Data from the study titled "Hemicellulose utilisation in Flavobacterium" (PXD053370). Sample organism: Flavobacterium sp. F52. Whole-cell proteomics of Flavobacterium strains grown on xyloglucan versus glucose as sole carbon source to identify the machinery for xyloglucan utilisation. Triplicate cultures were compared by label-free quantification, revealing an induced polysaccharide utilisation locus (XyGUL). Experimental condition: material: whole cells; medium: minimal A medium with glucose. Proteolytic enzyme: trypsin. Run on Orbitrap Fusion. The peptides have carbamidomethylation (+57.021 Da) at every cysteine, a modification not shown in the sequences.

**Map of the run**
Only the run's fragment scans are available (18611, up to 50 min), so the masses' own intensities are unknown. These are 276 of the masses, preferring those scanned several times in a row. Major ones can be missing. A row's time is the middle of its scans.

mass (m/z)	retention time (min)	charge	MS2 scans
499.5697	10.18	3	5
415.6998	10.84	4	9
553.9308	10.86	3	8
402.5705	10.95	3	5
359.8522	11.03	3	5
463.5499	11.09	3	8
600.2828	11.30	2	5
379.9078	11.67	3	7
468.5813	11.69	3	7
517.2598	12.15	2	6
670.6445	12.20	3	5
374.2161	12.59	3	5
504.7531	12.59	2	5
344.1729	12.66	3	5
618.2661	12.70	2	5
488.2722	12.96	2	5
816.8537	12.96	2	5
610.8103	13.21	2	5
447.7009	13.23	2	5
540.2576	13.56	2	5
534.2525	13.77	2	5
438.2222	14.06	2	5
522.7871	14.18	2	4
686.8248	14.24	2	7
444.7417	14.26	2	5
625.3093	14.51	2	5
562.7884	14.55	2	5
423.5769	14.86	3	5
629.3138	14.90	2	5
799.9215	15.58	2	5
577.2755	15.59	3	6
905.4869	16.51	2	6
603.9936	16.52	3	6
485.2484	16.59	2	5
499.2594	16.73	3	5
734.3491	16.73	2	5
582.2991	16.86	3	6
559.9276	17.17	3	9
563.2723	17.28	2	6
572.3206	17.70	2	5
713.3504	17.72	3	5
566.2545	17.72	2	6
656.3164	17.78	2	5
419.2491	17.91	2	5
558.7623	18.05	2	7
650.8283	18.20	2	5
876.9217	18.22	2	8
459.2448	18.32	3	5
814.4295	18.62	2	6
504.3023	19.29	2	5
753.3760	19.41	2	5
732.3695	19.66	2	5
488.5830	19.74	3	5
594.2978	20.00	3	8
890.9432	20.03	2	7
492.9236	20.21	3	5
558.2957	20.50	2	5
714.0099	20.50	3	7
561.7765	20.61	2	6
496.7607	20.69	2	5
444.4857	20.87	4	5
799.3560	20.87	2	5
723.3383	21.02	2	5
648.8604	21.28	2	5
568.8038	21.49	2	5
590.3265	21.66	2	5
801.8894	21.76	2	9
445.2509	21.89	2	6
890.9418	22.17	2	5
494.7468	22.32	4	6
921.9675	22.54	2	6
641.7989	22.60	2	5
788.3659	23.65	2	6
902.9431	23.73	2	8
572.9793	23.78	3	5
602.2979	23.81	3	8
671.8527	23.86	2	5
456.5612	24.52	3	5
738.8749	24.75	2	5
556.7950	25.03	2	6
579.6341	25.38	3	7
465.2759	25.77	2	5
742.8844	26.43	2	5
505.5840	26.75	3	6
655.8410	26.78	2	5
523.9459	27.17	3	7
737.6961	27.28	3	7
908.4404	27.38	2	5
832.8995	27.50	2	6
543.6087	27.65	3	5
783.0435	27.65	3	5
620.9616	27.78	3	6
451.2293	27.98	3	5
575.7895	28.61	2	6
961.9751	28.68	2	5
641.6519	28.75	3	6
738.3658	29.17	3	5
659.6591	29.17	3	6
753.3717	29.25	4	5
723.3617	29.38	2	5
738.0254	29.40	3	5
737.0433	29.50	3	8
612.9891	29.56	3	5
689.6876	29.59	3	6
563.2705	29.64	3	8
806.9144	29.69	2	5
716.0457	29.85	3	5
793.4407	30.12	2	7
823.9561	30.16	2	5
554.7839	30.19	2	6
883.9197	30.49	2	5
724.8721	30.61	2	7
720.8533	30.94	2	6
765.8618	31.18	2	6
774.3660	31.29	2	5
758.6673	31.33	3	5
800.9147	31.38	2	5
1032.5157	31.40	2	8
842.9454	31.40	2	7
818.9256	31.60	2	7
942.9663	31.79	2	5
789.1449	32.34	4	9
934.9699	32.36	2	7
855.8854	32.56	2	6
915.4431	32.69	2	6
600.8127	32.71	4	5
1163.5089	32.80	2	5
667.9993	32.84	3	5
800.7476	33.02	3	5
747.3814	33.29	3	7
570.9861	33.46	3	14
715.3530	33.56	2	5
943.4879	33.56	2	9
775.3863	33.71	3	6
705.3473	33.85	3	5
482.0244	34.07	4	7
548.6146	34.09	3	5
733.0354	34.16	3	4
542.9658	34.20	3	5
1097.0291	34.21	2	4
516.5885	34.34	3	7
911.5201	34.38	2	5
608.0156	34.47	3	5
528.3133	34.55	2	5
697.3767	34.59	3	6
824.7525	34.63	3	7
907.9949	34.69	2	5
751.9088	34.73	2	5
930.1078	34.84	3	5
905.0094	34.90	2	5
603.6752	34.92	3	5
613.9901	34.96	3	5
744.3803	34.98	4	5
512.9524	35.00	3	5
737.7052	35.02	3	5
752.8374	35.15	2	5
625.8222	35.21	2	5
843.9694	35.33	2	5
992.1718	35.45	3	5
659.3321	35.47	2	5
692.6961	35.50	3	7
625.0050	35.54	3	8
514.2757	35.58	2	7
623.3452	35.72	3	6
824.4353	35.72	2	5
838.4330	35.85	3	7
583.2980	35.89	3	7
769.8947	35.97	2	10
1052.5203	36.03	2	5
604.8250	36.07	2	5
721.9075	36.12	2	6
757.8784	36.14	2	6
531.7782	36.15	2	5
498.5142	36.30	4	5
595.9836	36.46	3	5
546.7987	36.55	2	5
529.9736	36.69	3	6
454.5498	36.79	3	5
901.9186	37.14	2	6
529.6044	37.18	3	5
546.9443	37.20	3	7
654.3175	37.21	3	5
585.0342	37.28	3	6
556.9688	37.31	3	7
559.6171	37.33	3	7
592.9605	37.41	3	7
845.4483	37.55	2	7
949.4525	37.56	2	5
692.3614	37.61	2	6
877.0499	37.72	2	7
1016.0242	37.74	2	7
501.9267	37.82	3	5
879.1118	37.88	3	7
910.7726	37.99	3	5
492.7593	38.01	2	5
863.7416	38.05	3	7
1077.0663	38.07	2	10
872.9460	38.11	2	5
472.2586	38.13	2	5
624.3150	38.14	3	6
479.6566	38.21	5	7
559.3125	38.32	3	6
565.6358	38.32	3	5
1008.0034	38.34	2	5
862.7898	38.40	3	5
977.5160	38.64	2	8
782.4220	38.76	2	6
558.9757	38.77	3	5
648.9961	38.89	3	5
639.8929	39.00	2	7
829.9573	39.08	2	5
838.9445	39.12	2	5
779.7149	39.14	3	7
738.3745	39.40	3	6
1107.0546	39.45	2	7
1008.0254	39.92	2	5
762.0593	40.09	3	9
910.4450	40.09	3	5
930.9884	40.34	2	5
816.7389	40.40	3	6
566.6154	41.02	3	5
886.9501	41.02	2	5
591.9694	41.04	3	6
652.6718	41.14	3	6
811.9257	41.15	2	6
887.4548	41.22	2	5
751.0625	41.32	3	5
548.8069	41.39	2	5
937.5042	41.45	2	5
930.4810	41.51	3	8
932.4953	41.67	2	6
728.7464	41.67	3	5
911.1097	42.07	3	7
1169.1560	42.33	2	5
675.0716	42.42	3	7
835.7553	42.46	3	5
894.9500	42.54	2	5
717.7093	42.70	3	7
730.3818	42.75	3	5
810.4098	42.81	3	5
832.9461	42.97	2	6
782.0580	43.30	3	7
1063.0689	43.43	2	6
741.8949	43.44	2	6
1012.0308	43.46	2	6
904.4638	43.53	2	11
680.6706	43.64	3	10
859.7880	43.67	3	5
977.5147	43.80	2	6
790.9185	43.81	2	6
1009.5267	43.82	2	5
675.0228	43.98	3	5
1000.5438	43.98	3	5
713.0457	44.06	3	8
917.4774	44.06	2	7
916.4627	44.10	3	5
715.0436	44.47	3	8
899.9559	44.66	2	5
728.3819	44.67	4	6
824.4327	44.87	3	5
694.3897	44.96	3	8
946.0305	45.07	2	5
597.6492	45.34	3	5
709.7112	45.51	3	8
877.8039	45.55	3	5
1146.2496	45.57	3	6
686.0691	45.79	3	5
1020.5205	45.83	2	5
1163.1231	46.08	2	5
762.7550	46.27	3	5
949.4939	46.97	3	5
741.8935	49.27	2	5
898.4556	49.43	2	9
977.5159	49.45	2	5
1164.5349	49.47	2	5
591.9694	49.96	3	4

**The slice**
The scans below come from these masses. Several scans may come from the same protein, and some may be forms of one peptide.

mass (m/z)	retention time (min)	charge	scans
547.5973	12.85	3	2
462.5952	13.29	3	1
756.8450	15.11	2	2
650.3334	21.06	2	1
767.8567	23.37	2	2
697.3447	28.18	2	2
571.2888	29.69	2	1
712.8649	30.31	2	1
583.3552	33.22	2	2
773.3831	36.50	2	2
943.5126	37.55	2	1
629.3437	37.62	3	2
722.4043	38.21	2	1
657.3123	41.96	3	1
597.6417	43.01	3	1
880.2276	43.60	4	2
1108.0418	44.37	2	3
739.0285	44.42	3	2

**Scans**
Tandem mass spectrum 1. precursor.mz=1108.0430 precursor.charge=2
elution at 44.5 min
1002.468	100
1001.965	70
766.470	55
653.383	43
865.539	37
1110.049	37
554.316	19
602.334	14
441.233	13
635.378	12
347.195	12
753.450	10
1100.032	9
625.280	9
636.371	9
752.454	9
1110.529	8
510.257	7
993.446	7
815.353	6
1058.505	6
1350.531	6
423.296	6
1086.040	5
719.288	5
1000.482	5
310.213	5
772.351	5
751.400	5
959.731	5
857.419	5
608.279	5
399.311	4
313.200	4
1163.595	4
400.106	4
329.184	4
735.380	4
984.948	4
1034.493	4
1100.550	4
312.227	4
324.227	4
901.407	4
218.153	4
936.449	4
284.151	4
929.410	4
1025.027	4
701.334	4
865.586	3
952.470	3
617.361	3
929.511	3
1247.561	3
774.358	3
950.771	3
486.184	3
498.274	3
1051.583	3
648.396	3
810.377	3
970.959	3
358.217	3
Peak identities:
218.153 → y2
347.195 → y3
510.257 → y4
625.280 → y5
772.351 → y6
1350.531 → y11
1001.965 → y17^2
1058.505 → y18^2
310.213 → b3
423.296 → b4
653.383 → b6
766.470 → b7
865.539 → b8
329.184 → y3-H2O
901.407 → y7-H2O
993.446 → y17-NH3^2
635.378 → b6-H2O
324.227 → int(LPI)
441.233 → int(PITE)
554.316 → int(PITEI)
1002.468 → y17^2 13C
Top hit: VLPITEIVSDNDFFDYEAK (very strong)
From: D-alanine--D-alanine ligase (ddl, A0A444VTY9, Flavobacterium anhuiense)

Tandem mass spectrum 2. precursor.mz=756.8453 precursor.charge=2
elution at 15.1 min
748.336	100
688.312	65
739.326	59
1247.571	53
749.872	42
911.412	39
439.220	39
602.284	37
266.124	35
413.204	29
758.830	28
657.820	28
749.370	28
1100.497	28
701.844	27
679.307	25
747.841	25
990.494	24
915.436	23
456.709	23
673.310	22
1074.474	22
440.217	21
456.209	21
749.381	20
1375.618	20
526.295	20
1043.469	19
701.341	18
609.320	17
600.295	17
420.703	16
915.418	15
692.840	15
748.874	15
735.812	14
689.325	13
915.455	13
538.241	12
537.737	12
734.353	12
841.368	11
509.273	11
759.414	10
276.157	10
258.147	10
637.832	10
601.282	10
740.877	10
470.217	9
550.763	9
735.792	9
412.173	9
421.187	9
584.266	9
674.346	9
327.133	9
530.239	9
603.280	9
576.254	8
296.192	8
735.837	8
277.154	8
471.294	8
Peak identities:
276.157 → y2
439.220 → y3
602.284 → y4
673.310 → y5
915.418 → y7
1043.469 → y8
1100.497 → y9
550.763 → y9^2
1247.571 → y10
1375.618 → y11
688.312 → y11^2
266.124 → b2
470.217 → b4
911.412 → b8
456.209 → b8^2
1074.474 → b9
537.737 → b9^2
258.147 → y2-H2O
584.266 → y4-H2O
679.307 → y11-H2O^2
412.173 → b7-NH3^2
747.841 → p-H2O^2
748.336 → p-NH3^2
327.133 → int(YY)
456.709 → b8^2 13C
538.241 → b9^2 13C
Top hit: HQFGQNQAYYEK (very strong)
From: Ferric uptake regulation protein (fur, A0A1G5EK30, Flavobacterium anhuiense)

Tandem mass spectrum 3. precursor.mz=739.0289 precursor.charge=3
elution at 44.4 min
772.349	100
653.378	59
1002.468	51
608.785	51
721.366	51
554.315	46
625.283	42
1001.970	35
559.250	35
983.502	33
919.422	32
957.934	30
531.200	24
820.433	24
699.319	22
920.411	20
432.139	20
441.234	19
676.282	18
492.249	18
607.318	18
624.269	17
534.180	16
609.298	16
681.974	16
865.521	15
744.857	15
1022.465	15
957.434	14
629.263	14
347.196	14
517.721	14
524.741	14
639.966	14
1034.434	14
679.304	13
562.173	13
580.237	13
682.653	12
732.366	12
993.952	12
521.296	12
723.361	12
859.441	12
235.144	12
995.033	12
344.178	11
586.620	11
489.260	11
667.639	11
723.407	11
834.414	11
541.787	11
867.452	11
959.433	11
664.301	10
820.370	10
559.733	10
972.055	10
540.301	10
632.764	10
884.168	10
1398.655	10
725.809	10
Same neutral mass as scan 1, in a different charge state and at about the same time. Shared peaks include scan 1's b6, y3, y5, y6 and y17^2.
Peak identities:
347.196 → y3
625.283 → y5
772.349 → y6
919.422 → y7
1034.434 → y8
517.721 → y8^2
1001.970 → y17^2
653.378 → b6
492.249 → y4-H2O
344.178 → int(ITE)
432.139 → int(SDND)
441.234 → int(PITE)
554.315 → int(PITEI)
1002.468 → y17^2 13C
Top hit: VLPITEIVSDNDFFDYEAK (strong)
From: D-alanine--D-alanine ligase (ddl, A0A444VTY9, Flavobacterium anhuiense)

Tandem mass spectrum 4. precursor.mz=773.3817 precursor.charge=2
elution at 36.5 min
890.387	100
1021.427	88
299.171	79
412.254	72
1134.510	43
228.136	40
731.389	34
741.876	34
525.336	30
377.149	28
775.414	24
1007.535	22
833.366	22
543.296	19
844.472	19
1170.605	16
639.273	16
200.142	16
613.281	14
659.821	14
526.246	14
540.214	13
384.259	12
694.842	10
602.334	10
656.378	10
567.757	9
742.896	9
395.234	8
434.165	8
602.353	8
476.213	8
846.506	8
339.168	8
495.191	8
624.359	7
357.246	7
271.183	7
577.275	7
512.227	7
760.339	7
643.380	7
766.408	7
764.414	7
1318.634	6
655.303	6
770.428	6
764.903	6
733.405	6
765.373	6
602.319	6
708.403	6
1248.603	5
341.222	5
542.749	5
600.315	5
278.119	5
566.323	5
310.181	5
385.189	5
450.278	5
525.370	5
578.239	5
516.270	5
Peak identities:
526.246 → y4
613.281 → y5
833.366 → y7
890.387 → y8
1021.427 → y9
1134.510 → y10
567.757 → y10^2
1318.634 → y12
659.821 → y12^2
228.136 → b2
299.171 → b3
412.254 → b4
525.336 → b5
656.378 → b6
770.428 → b8
395.234 → b4-NH3
200.142 → a2
384.259 → a4
Top hit: NIAIIMGGYSSEYK (very strong)
From: D-alanine--D-alanine ligase (ddl, A0A444VTY9, Flavobacterium anhuiense)

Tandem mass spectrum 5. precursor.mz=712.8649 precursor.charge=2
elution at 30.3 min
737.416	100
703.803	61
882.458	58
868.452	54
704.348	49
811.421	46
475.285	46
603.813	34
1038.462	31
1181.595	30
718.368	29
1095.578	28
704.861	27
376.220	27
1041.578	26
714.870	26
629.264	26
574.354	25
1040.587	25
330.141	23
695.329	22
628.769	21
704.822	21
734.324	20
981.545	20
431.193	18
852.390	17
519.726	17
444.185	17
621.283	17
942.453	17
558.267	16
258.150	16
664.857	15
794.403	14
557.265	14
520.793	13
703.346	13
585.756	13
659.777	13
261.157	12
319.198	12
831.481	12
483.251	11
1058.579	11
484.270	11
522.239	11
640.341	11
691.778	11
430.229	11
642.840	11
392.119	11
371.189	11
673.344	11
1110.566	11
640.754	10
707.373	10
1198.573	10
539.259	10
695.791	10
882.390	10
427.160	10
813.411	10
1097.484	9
Peak identities:
319.198 → y3
376.220 → y4
475.285 → y5
574.354 → y6
737.416 → y7
868.452 → y8
981.545 → y9
1095.578 → y10
330.141 → b3
444.185 → b4
557.265 → b5
603.813 → y11-NH3^2
427.160 → b4-NH3
539.259 → b5-H2O
704.348 → p-NH3^2
522.239 → int(NLMY)
Top hit: NSQNLMYVVGATK (very strong)
From: Orotidine 5'-phosphate decarboxylase (pyrF, A0AAI8GAS0, Flavobacterium columnare)
Probably co-isolated: MIADIAPAHISMR [z=2] - b4 431.193, y7 811.421, y8 882.458, y10 1110.566

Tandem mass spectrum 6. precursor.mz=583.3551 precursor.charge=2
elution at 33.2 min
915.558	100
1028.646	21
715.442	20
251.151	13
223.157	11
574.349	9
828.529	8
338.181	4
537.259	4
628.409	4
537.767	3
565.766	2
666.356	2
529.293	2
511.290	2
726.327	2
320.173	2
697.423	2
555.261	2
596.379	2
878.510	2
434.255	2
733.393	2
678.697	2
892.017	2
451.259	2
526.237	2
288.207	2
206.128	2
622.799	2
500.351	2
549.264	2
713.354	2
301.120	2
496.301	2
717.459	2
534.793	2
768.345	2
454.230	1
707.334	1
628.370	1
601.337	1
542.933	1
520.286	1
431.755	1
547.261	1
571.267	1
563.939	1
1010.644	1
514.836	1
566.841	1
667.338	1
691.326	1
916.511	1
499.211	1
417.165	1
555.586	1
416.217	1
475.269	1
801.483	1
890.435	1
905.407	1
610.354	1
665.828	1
Peak identities:
288.207 → y2
500.351 → y4
628.409 → y5
715.442 → y6
828.529 → y7
915.558 → y8
1028.646 → y9
514.836 → y9^2
251.151 → b2
338.181 → b3
451.259 → b4
666.356 → b6
878.510 → b8
496.301 → b9^2
697.423 → y6-H2O
1010.644 → y9-H2O
320.173 → b3-H2O
520.286 → b5-H2O
223.157 → a2
574.349 → p-H2O^2
Top hit: HISISQLVLR (very strong)
From: General stress protein 69 (yhdN_3, A0AAC9D145, Flavobacterium anhuiense)

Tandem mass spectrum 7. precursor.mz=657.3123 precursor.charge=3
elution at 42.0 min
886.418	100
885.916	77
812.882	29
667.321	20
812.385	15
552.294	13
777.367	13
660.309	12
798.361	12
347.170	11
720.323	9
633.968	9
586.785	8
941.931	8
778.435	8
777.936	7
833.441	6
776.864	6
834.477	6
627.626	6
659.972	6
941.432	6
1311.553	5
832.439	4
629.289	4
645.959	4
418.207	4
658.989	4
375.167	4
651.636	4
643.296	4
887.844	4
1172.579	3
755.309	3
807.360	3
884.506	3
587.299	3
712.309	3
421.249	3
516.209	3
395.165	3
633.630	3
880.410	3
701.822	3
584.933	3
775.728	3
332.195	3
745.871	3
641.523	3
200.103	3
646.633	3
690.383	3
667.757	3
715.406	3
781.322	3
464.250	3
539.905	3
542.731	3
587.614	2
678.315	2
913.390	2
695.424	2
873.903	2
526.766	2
Peak identities:
552.294 → y4
667.321 → y5
798.361 → y6
913.390 → y7
1311.553 → y10
720.323 → y11^2
776.864 → y12^2
812.385 → y13^2
885.916 → y14^2
633.630 → y15^3
200.103 → b2
347.170 → b3
418.207 → b4
1172.579 → b10
586.785 → b10^2
941.432 → y15-NH3^2
643.296 → b11-H2O^2
651.636 → p-NH3^3
332.195 → int(FAI)
812.882 → y13^2 13C
886.418 → y14^2 13C
941.931 → y15-NH3^2 13C
Top hit: AQFAIKPDWDMDMVFR (very strong)

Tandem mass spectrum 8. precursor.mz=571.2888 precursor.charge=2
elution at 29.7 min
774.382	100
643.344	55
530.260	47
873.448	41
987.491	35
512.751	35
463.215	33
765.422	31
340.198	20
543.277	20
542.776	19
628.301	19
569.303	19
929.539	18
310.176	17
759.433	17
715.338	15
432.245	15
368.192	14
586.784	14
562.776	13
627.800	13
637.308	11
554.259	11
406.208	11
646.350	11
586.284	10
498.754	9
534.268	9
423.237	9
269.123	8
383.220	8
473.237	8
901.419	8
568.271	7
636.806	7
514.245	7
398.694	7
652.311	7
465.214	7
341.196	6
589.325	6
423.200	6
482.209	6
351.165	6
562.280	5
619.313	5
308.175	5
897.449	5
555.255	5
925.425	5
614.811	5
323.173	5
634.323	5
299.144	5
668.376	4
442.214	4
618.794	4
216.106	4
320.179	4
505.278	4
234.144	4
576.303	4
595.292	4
Peak identities:
310.176 → y2
473.237 → y3
530.260 → y4
643.344 → y5
774.382 → y6
873.448 → y7
987.491 → y8
542.776 → y9^2
269.123 → b3
368.192 → b4
534.268 → y9-NH3^2
351.165 → b4-NH3
482.209 → b5-NH3
595.292 → b6-NH3
652.311 → b7-NH3
340.198 → a4
562.280 → p-H2O^2
562.776 → p-NH3^2
465.214 → int(MLGY)
543.277 → y9^2 13C
Top hit: GPNVMLGYYK (very strong)
From: Long-chain-fatty-acid--CoA ligase FadD15 (BB050_02863, A0AAC9D5S0, Flavobacterium anhuiense)
Probably co-isolated: AAHHHIEEVFTPFPVHGLDK [z=4] - y4 432.245, b5 554.259, y5 569.303, y7 765.422, b8 925.425

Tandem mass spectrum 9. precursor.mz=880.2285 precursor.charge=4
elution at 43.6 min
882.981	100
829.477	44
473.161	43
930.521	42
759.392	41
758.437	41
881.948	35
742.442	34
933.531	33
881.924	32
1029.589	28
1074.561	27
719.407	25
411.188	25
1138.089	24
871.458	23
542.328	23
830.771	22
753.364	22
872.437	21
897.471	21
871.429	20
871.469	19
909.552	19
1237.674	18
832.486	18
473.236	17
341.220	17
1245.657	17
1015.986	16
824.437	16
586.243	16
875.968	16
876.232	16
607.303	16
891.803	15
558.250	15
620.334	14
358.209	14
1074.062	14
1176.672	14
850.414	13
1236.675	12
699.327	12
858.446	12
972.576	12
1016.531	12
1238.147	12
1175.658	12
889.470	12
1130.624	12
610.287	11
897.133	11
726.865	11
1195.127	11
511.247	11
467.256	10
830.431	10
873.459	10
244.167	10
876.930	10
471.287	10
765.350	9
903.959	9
Peak identities:
244.167 → y2
358.209 → y3
471.287 → y4
542.328 → y5
742.442 → y7
829.477 → y8
930.521 → y9
1029.589 → y10
1130.624 → y11
341.220 → b3
1074.062 → b19^2
1138.089 → b20^2
830.431 → b22^3
897.133 → b24^3
1016.531 → b28^3
933.531 → y17-H2O^2
875.968 → p-NH3^4
830.771 → b22^3 13C
897.471 → b24^3 13C
1074.561 → b19^2 13C
Top hit: INLIGDDKGGLYLFDRDIQQLTVTSSIAINPK (strong)
From: Ferritin (ftnA_1, A0A1G5C9Q7, Flavobacterium anhuiense)

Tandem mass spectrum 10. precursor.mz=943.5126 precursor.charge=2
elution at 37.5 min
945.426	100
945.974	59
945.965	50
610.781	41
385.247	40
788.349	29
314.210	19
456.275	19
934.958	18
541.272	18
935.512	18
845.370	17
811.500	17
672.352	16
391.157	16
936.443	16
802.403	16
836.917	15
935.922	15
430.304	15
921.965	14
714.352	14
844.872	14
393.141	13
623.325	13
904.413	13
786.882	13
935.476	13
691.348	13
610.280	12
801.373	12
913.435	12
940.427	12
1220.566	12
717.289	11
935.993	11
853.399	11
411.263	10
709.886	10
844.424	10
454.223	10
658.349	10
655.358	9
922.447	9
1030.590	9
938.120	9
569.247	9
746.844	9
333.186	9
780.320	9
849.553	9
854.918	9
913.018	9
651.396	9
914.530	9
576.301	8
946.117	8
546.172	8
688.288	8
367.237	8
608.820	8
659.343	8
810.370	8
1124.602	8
Peak identities:
430.304 → y4
811.500 → b7
Top hit: RLDTVLIDEQSADGLLK (weak)
From: Nucleoid-associated protein NU08_4001 (NU08_4001, A0A444VUE4, Flavobacterium anhuiense), if the peptide is right

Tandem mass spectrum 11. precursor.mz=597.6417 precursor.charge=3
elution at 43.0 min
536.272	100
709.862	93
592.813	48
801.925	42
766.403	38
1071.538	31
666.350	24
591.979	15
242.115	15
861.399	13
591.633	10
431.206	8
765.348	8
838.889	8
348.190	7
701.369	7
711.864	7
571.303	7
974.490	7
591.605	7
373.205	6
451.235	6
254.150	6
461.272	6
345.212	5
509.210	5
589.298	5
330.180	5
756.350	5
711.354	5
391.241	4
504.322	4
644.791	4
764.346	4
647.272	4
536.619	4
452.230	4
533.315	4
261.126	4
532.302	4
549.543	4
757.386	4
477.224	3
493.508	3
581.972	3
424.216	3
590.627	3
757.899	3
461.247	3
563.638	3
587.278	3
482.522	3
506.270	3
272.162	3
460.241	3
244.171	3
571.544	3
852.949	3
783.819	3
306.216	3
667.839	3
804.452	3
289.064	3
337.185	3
Peak identities:
451.235 → y3
701.369 → y5
861.399 → y6
431.206 → y6^2
974.490 → y7
1071.538 → y8
536.272 → y8^2
592.813 → y9^2
666.350 → y10^2
709.862 → y11^2
766.403 → y12^2
801.925 → y13^2
373.205 → b4
460.241 → b5
757.899 → y12-NH3^2
242.115 → b3-H2O
589.298 → b6-H2O
345.212 → a4
591.633 → p-H2O^3
591.979 → p-NH3^3
330.180 → int(LSF-H2O)
348.190 → int(LSF)
461.272 → int(LSFL)
Top hit: STALSFLPICHIFER (strong)
From: Long-chain-fatty-acid--CoA ligase FadD15 (BB050_02863, A0AAC9D5S0, Flavobacterium anhuiense)

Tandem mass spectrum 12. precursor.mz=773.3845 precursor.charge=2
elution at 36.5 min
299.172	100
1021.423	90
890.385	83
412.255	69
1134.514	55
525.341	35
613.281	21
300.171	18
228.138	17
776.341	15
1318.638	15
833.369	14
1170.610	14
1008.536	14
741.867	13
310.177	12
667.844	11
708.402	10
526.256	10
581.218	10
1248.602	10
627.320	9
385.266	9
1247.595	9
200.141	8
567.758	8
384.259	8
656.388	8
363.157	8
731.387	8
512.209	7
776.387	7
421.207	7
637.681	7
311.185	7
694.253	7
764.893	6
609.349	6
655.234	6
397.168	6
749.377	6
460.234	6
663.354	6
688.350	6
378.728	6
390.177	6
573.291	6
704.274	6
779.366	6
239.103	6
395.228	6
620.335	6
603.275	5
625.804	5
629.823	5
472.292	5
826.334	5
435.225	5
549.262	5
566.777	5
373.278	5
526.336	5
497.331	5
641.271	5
Same precursor as scan 4 and at about the same time. The peaks in common include scan 4's y4, y5, y7, y8, y9, y10, y10^2 and y12.
Peak identities:
310.177 → y2
526.256 → y4
613.281 → y5
776.341 → y6
833.369 → y7
890.385 → y8
1021.423 → y9
1134.514 → y10
567.758 → y10^2
1247.595 → y11
1318.638 → y12
228.138 → b2
299.172 → b3
412.255 → b4
525.341 → b5
656.388 → b6
421.207 → y3-H2O
395.228 → b4-NH3
200.141 → a2
384.259 → a4
1248.602 → y11 13C
Top hit: NIAIIMGGYSSEYK (very strong)
From: D-alanine--D-alanine ligase (ddl, A0A444VTY9, Flavobacterium anhuiense)

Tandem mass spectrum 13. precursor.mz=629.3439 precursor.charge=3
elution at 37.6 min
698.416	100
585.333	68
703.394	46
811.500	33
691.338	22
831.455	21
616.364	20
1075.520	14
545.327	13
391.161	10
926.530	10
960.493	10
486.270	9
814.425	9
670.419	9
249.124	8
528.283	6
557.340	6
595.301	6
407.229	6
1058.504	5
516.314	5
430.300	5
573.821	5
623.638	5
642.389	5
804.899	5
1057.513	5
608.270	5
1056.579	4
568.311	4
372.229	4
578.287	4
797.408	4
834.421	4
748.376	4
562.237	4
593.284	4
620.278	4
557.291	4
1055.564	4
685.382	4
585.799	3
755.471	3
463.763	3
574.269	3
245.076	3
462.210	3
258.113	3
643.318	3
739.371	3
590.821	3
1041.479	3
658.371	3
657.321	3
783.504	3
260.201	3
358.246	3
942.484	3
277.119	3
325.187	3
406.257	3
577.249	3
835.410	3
Peak identities:
430.300 → y4
545.327 → y5
616.364 → y6
703.394 → y7
831.455 → y8
960.493 → y9
1075.520 → y10
486.270 → b4
585.333 → b5
698.416 → b6
811.500 → b7
406.257 → b7^2
926.530 → b8
463.763 → b8^2
1055.564 → b9
528.283 → b9^2
685.382 → y7-H2O
814.425 → y8-NH3
407.229 → y8-H2O^2
942.484 → y9-H2O
1057.513 → y10-H2O
1058.504 → y10-NH3
585.799 → y11-H2O^2
568.311 → b5-NH3
748.376 → b14-H2O^2
557.340 → a5
670.419 → a6
783.504 → a7
245.076 → int(DE)
Top hit: RLDTVLIDEQSADGLLK (very strong)
From: Nucleoid-associated protein NU08_4001 (NU08_4001, A0A444VUE4, Flavobacterium anhuiense)

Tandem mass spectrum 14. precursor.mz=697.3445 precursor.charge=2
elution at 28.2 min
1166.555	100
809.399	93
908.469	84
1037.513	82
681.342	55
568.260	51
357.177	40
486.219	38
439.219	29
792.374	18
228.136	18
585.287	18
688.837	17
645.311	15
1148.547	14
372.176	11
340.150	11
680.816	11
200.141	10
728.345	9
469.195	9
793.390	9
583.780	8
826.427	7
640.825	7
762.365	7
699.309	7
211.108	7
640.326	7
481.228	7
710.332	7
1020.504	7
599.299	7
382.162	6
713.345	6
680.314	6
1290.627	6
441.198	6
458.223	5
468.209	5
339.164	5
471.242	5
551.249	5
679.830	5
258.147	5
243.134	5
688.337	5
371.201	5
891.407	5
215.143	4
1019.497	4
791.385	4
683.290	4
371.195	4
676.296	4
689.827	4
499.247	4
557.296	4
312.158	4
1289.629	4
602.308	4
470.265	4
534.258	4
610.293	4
Peak identities:
809.399 → y6
908.469 → y7
1037.513 → y8
1166.555 → y9
583.780 → y9^2
228.136 → b2
357.177 → b3
486.219 → b4
585.287 → b5
258.147 → y2-H2O
645.311 → y5-NH3
791.385 → y6-H2O
792.374 → y6-NH3
1019.497 → y8-H2O
1148.547 → y9-H2O
211.108 → b2-NH3
339.164 → b3-H2O
340.150 → b3-NH3
468.209 → b4-H2O
469.195 → b4-NH3
568.260 → b5-NH3
200.141 → a2
458.223 → a4
557.296 → a5
688.337 → p-H2O^2
688.837 → p-NH3^2
534.258 → int(FEKE)
Top hit: QVEEVFEKEEK (strong)
From: Uncharacterized protein (NU08_2687, A0A444VXV6, Flavobacterium anhuiense)

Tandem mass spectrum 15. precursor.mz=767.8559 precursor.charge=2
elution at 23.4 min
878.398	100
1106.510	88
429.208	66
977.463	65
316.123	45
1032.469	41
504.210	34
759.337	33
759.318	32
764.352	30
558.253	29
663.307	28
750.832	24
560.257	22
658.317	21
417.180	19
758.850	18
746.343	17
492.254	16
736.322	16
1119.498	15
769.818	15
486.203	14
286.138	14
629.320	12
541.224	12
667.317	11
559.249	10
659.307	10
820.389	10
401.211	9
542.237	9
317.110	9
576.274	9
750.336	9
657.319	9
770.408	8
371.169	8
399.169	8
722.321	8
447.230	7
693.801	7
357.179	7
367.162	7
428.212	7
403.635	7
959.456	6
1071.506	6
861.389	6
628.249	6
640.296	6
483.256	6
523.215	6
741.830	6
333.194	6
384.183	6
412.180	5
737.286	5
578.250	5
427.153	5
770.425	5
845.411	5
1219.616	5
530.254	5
Peak identities:
333.194 → y2
447.230 → y3
576.274 → y4
663.307 → y5
764.352 → y6
878.398 → y7
977.463 → y8
667.317 → y11^2
317.110 → b3
558.253 → b5
657.319 → b6
959.456 → b9
559.249 → y4-NH3
746.343 → y6-H2O
861.389 → y7-NH3
658.317 → y11-H2O^2
412.180 → b4-H2O
541.224 → b5-NH3
640.296 → b6-NH3
530.254 → a5
629.320 → a6
758.850 → p-H2O^2
759.337 → p-NH3^2
357.179 → int(DIQ)
Top hit: SNDIQVNTSENWK (very strong)

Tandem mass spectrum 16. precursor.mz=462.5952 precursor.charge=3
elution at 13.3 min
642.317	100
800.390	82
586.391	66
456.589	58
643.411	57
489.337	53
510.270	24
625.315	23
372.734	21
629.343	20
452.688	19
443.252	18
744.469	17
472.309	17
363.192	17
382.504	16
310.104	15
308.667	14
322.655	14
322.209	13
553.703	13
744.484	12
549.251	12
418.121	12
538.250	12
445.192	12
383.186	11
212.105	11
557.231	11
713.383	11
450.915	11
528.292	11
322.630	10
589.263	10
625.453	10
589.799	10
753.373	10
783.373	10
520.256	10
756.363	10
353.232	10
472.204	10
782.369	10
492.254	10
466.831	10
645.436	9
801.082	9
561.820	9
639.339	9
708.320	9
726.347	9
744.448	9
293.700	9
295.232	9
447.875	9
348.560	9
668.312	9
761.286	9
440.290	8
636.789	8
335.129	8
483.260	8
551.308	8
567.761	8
Peak identities:
489.337 → y4
586.391 → y5
293.700 → y5^2
643.411 → y6
322.209 → y6^2
744.469 → y7
372.734 → y7^2
551.308 → y10^2
642.317 → b5
800.390 → b7
472.309 → y4-NH3
510.270 → b4-NH3
726.347 → b6-NH3
782.369 → b7-H2O
783.373 → b7-NH3
456.589 → p-H2O^3
Top hit: QRIEDTGPLTKK (strong)

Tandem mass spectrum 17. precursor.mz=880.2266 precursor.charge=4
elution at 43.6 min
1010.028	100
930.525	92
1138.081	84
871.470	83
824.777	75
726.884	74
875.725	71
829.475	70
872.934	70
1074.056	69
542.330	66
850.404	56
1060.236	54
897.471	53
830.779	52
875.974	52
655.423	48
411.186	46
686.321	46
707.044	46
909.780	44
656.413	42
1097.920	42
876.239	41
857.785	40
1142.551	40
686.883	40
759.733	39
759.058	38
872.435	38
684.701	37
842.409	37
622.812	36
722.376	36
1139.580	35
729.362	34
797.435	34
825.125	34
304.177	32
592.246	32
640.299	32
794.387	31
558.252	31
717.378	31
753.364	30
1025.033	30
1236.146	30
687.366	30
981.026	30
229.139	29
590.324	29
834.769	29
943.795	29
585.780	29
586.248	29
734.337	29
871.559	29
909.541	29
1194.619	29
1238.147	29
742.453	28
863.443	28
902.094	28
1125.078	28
Same precursor as scan 9 and at about the same time. The peaks in common include scan 9's b19^2, b20^2, y5, y7, y8 and y9.
Peak identities:
542.330 → y5
655.423 → y6
742.453 → y7
829.475 → y8
930.525 → y9
686.883 → b13^2
1010.028 → b18^2
1074.056 → b19^2
1138.081 → b20^2
759.058 → b20^3
1194.619 → b21^2
1236.146 → b22-H2O^2
875.725 → p-H2O^4
875.974 → p-NH3^4
Top hit: INLIGDDKGGLYLFDRDIQQLTVTSSIAINPK (strong)
From: Ferritin (ftnA_1, A0A1G5C9Q7, Flavobacterium anhuiense)

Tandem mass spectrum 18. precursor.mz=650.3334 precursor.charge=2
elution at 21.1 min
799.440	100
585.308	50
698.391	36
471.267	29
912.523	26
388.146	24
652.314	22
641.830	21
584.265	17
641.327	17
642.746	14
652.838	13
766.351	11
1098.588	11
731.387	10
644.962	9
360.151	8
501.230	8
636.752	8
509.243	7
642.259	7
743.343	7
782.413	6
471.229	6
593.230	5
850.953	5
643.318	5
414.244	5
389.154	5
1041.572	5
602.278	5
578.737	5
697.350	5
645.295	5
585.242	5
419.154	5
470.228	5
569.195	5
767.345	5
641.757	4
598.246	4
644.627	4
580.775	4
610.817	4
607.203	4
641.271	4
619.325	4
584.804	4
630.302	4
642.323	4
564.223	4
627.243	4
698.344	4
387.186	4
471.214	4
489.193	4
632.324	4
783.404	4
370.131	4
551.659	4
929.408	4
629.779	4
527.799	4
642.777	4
Peak identities:
414.244 → y4
471.267 → y5
585.308 → y6
698.391 → y7
799.440 → y8
912.523 → y9
1041.572 → y10
1098.588 → y11
388.146 → b4
501.230 → b5
602.278 → b6
782.413 → y8-NH3
584.804 → y12-NH3^2
370.131 → b4-H2O
584.265 → b6-H2O
697.350 → b7-H2O
360.151 → a4
641.327 → p-H2O^2
387.186 → int(SGEI)
641.830 → p-H2O^2 13C
Top hit: NSGEITLNGPAAR (very strong)
From: Aspartate 1-decarboxylase (panD, A0A1G5CD03, Flavobacterium anhuiense)

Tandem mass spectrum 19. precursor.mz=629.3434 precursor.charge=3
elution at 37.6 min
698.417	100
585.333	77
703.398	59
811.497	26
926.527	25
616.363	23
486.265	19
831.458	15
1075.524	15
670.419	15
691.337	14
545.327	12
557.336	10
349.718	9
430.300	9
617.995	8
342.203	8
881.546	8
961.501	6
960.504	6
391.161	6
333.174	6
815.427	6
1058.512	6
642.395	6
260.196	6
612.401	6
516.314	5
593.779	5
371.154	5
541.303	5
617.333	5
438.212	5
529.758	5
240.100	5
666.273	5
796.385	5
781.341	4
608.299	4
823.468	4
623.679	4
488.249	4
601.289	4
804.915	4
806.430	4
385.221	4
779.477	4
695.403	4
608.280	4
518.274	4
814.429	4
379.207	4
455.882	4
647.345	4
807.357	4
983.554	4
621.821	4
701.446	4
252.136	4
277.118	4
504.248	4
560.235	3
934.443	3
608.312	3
Same precursor as scan 13 and at about the same time. Recurring here: that scan's b8, y4, y5, y6, y7, y8, y9 and y10.
Peak identities:
260.196 → y2
430.300 → y4
545.327 → y5
616.363 → y6
703.398 → y7
831.458 → y8
960.504 → y9
1075.524 → y10
385.221 → b3
486.265 → b4
585.333 → b5
698.417 → b6
811.497 → b7
926.527 → b8
814.429 → y8-NH3
529.758 → y10-NH3^2
804.915 → b15-H2O^2
557.336 → a5
670.419 → a6
342.203 → int(LID)
961.501 → y9 13C
Top hit: RLDTVLIDEQSADGLLK (very strong)
From: Nucleoid-associated protein NU08_4001 (NU08_4001, A0A444VUE4, Flavobacterium anhuiense)

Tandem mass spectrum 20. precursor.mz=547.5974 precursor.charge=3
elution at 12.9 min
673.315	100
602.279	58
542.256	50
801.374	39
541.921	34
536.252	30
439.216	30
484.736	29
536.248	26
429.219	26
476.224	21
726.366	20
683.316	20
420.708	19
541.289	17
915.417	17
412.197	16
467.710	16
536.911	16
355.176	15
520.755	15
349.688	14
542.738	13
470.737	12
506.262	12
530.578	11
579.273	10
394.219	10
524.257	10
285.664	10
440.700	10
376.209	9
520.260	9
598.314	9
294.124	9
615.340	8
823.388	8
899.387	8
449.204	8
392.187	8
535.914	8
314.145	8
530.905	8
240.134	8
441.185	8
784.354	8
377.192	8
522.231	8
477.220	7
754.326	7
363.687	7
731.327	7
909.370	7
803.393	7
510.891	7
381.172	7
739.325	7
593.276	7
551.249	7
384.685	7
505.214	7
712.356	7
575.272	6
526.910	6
Relative to scan 2, the neutral mass is about 128.09 Da heavier. Recurring here: that scan's y3, y4, y5 and y7. Moved by the same mass, divided by the ion's charge: scan 2's b2 to 394.219 (b3 here), b4 to 598.314 (b5 here), b8^2 to 520.260 (b9^2 here).
Peak identities:
439.216 → y3
602.279 → y4
673.315 → y5
801.374 → y6
915.417 → y7
394.219 → b3
541.289 → b4
598.314 → b5
726.366 → b6
363.687 → b6^2
420.708 → b7^2
484.736 → b8^2
520.260 → b9^2
683.316 → b11^2
784.354 → y6-NH3
392.187 → y6-H2O^2
449.204 → y7-H2O^2
376.209 → b3-H2O
377.192 → b3-NH3
524.257 → b4-NH3
355.176 → b6-NH3^2
823.388 → b7-NH3
412.197 → b7-NH3^2
476.224 → b8-NH3^2
593.276 → b10-NH3^2
739.325 → b12-NH3^2
541.921 → p-NH3^3
314.145 → int(NQA)
542.256 → p-NH3^3 13C
Top hit: KHQFGQNQAYYEK (very strong)
From: Ferric uptake regulation protein (fur, A0A1G5EK30, Flavobacterium anhuiense)

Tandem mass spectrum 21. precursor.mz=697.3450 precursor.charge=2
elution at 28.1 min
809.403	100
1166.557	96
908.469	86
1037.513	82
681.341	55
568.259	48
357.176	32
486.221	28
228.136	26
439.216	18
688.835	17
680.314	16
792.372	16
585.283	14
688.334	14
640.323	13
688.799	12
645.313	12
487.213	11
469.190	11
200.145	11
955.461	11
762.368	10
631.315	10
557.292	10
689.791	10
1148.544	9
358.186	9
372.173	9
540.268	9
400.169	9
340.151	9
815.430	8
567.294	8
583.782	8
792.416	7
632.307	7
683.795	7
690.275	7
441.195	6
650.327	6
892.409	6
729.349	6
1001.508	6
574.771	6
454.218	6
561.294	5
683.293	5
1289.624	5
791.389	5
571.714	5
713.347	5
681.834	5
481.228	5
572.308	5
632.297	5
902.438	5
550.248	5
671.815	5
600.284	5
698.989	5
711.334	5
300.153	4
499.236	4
Same precursor as scan 14 and at about the same time. The peaks in common include scan 14's b3, b4, b5, y6, y7, y8, y9 and y9^2.
Peak identities:
809.403 → y6
908.469 → y7
1037.513 → y8
1166.557 → y9
583.782 → y9^2
228.136 → b2
357.176 → b3
486.221 → b4
585.283 → b5
645.313 → y5-NH3
791.389 → y6-H2O
792.372 → y6-NH3
1148.544 → y9-H2O
574.771 → y9-H2O^2
340.151 → b3-NH3
469.190 → b4-NH3
568.259 → b5-NH3
557.292 → a5
688.334 → p-H2O^2
688.835 → p-NH3^2
Top hit: QVEEVFEKEEK (strong)
From: Uncharacterized protein (NU08_2687, A0A444VXV6, Flavobacterium anhuiense)

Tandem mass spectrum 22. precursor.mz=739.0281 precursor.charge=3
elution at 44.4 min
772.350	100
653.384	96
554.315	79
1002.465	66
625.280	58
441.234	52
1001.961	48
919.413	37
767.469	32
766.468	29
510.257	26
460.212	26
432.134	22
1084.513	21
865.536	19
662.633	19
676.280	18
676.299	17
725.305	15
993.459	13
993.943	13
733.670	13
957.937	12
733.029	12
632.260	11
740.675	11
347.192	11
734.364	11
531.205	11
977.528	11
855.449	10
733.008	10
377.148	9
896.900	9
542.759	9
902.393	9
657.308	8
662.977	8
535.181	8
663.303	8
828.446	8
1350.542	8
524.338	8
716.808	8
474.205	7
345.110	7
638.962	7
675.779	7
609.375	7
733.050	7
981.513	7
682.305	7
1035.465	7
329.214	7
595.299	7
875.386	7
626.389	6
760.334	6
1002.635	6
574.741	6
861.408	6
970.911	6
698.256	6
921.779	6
The same precursor as scan 3 and at about the same time. Recurring here: scan 3's b6, y3, y5, y6, y7 and y17^2.
Peak identities:
347.192 → y3
510.257 → y4
625.280 → y5
772.350 → y6
919.413 → y7
460.212 → y7^2
574.741 → y9^2
632.260 → y10^2
1350.542 → y11
675.779 → y11^2
725.305 → y12^2
896.900 → y15^2
1001.961 → y17^2
524.338 → b5
653.384 → b6
766.468 → b7
865.536 → b8
902.393 → y7-NH3
993.459 → y17-NH3^2
733.029 → p-H2O^3
432.134 → int(SDND)
441.234 → int(PITE)
554.315 → int(PITEI)
1002.465 → y17^2 13C
Top hit: VLPITEIVSDNDFFDYEAK (very strong)
From: D-alanine--D-alanine ligase (ddl, A0A444VTY9, Flavobacterium anhuiense)

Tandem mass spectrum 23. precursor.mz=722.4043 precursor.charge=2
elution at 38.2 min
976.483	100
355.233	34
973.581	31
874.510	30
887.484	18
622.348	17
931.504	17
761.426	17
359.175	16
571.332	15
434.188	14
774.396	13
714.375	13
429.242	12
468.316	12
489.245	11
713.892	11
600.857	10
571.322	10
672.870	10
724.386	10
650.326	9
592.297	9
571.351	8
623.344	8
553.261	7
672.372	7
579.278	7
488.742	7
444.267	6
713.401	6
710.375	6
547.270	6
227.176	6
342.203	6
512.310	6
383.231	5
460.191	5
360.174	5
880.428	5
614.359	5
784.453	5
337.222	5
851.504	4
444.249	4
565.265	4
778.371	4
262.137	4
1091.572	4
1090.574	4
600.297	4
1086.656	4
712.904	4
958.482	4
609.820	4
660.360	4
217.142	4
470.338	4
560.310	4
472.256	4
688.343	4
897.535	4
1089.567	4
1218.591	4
Peak identities:
262.137 → y2
434.188 → y4
547.270 → y5
660.360 → y6
774.396 → y7
887.484 → y8
444.249 → y8^2
622.348 → y11^2
429.242 → b4
784.453 → b7
897.535 → b8
713.401 → p-H2O^2
713.892 → p-NH3^2
Top hit: SILDKINLIGDDK (very strong)
From: Ferritin (ftnA_1, A0A1G5C9Q7, Flavobacterium anhuiense)
Probably co-isolated: MINIVLFGKPGAGK [z=2] - b3 359.175, b4 472.256, y7 614.359, y8 761.426, y9 874.510, y10 973.581

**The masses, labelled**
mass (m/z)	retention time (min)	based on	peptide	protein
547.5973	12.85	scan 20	KHQFGQNQAYYEK	fur
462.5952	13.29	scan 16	QRIEDTGPLTKK	-
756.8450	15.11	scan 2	HQFGQNQAYYEK	fur
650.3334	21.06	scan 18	NSGEITLNGPAAR	panD
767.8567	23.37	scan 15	SNDIQVNTSENWK	-
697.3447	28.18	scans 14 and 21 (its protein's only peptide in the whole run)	QVEEVFEKEEK	Uncharacterized protein (A0A444VXV6) (rests on one peptide)
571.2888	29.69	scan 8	GPNVMLGYYK	Long-chain-fatty-acid--CoA ligase FadD15 (A0AAC9D5S0)
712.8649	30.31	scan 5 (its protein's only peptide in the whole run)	NSQNLMYVVGATK	pyrF (rests on one peptide)
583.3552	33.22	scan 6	HISISQLVLR	General stress protein 69 (A0AAC9D145)
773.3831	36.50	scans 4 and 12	NIAIIMGGYSSEYK	ddl
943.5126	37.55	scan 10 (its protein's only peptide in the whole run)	RLDTVLIDEQSADGLLK (uncertain)	Nucleoid-associated protein NU08_4001 (A0A444VUE4), if the peptide is right (rests on one peptide)
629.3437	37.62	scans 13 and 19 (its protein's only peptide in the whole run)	RLDTVLIDEQSADGLLK	Nucleoid-associated protein NU08_4001 (A0A444VUE4) (rests on one peptide)
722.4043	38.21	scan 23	SILDKINLIGDDK	Ferritin (A0A1G5C9Q7)
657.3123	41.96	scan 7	AQFAIKPDWDMDMVFR	-
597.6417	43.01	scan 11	STALSFLPICHIFER	Long-chain-fatty-acid--CoA ligase FadD15 (A0AAC9D5S0)
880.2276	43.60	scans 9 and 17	INLIGDDKGGLYLFDRDIQQLTVTSSIAINPK	Ferritin (A0A1G5C9Q7)
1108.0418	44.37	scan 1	VLPITEIVSDNDFFDYEAK	ddl
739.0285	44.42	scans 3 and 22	VLPITEIVSDNDFFDYEAK	ddl

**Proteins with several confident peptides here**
- Scans 1, 3, 4, 12 and 22: 2 peptides of D-alanine--D-alanine ligase (ddl, A0A444VTY9, Flavobacterium anhuiense). These scans cover residues 13-26 and 225-243 of its 333 residues.
- Scans 2 and 20: 2 peptides of Ferric uptake regulation protein (fur, A0A1G5EK30, Flavobacterium anhuiense). These scans cover residues 84-96 of its 154 residues.
- Scans 8 and 11: 2 peptides of Long-chain-fatty-acid--CoA ligase FadD15 (BB050_02863, A0AAC9D5S0, Flavobacterium anhuiense). These scans cover residues 216-230 and 410-419 of its 592 residues.
- Scans 9, 17 and 23: 2 peptides of Ferritin (ftnA_1, A0A1G5C9Q7, Flavobacterium anhuiense). These scans cover residues 136-172 of its 172 residues.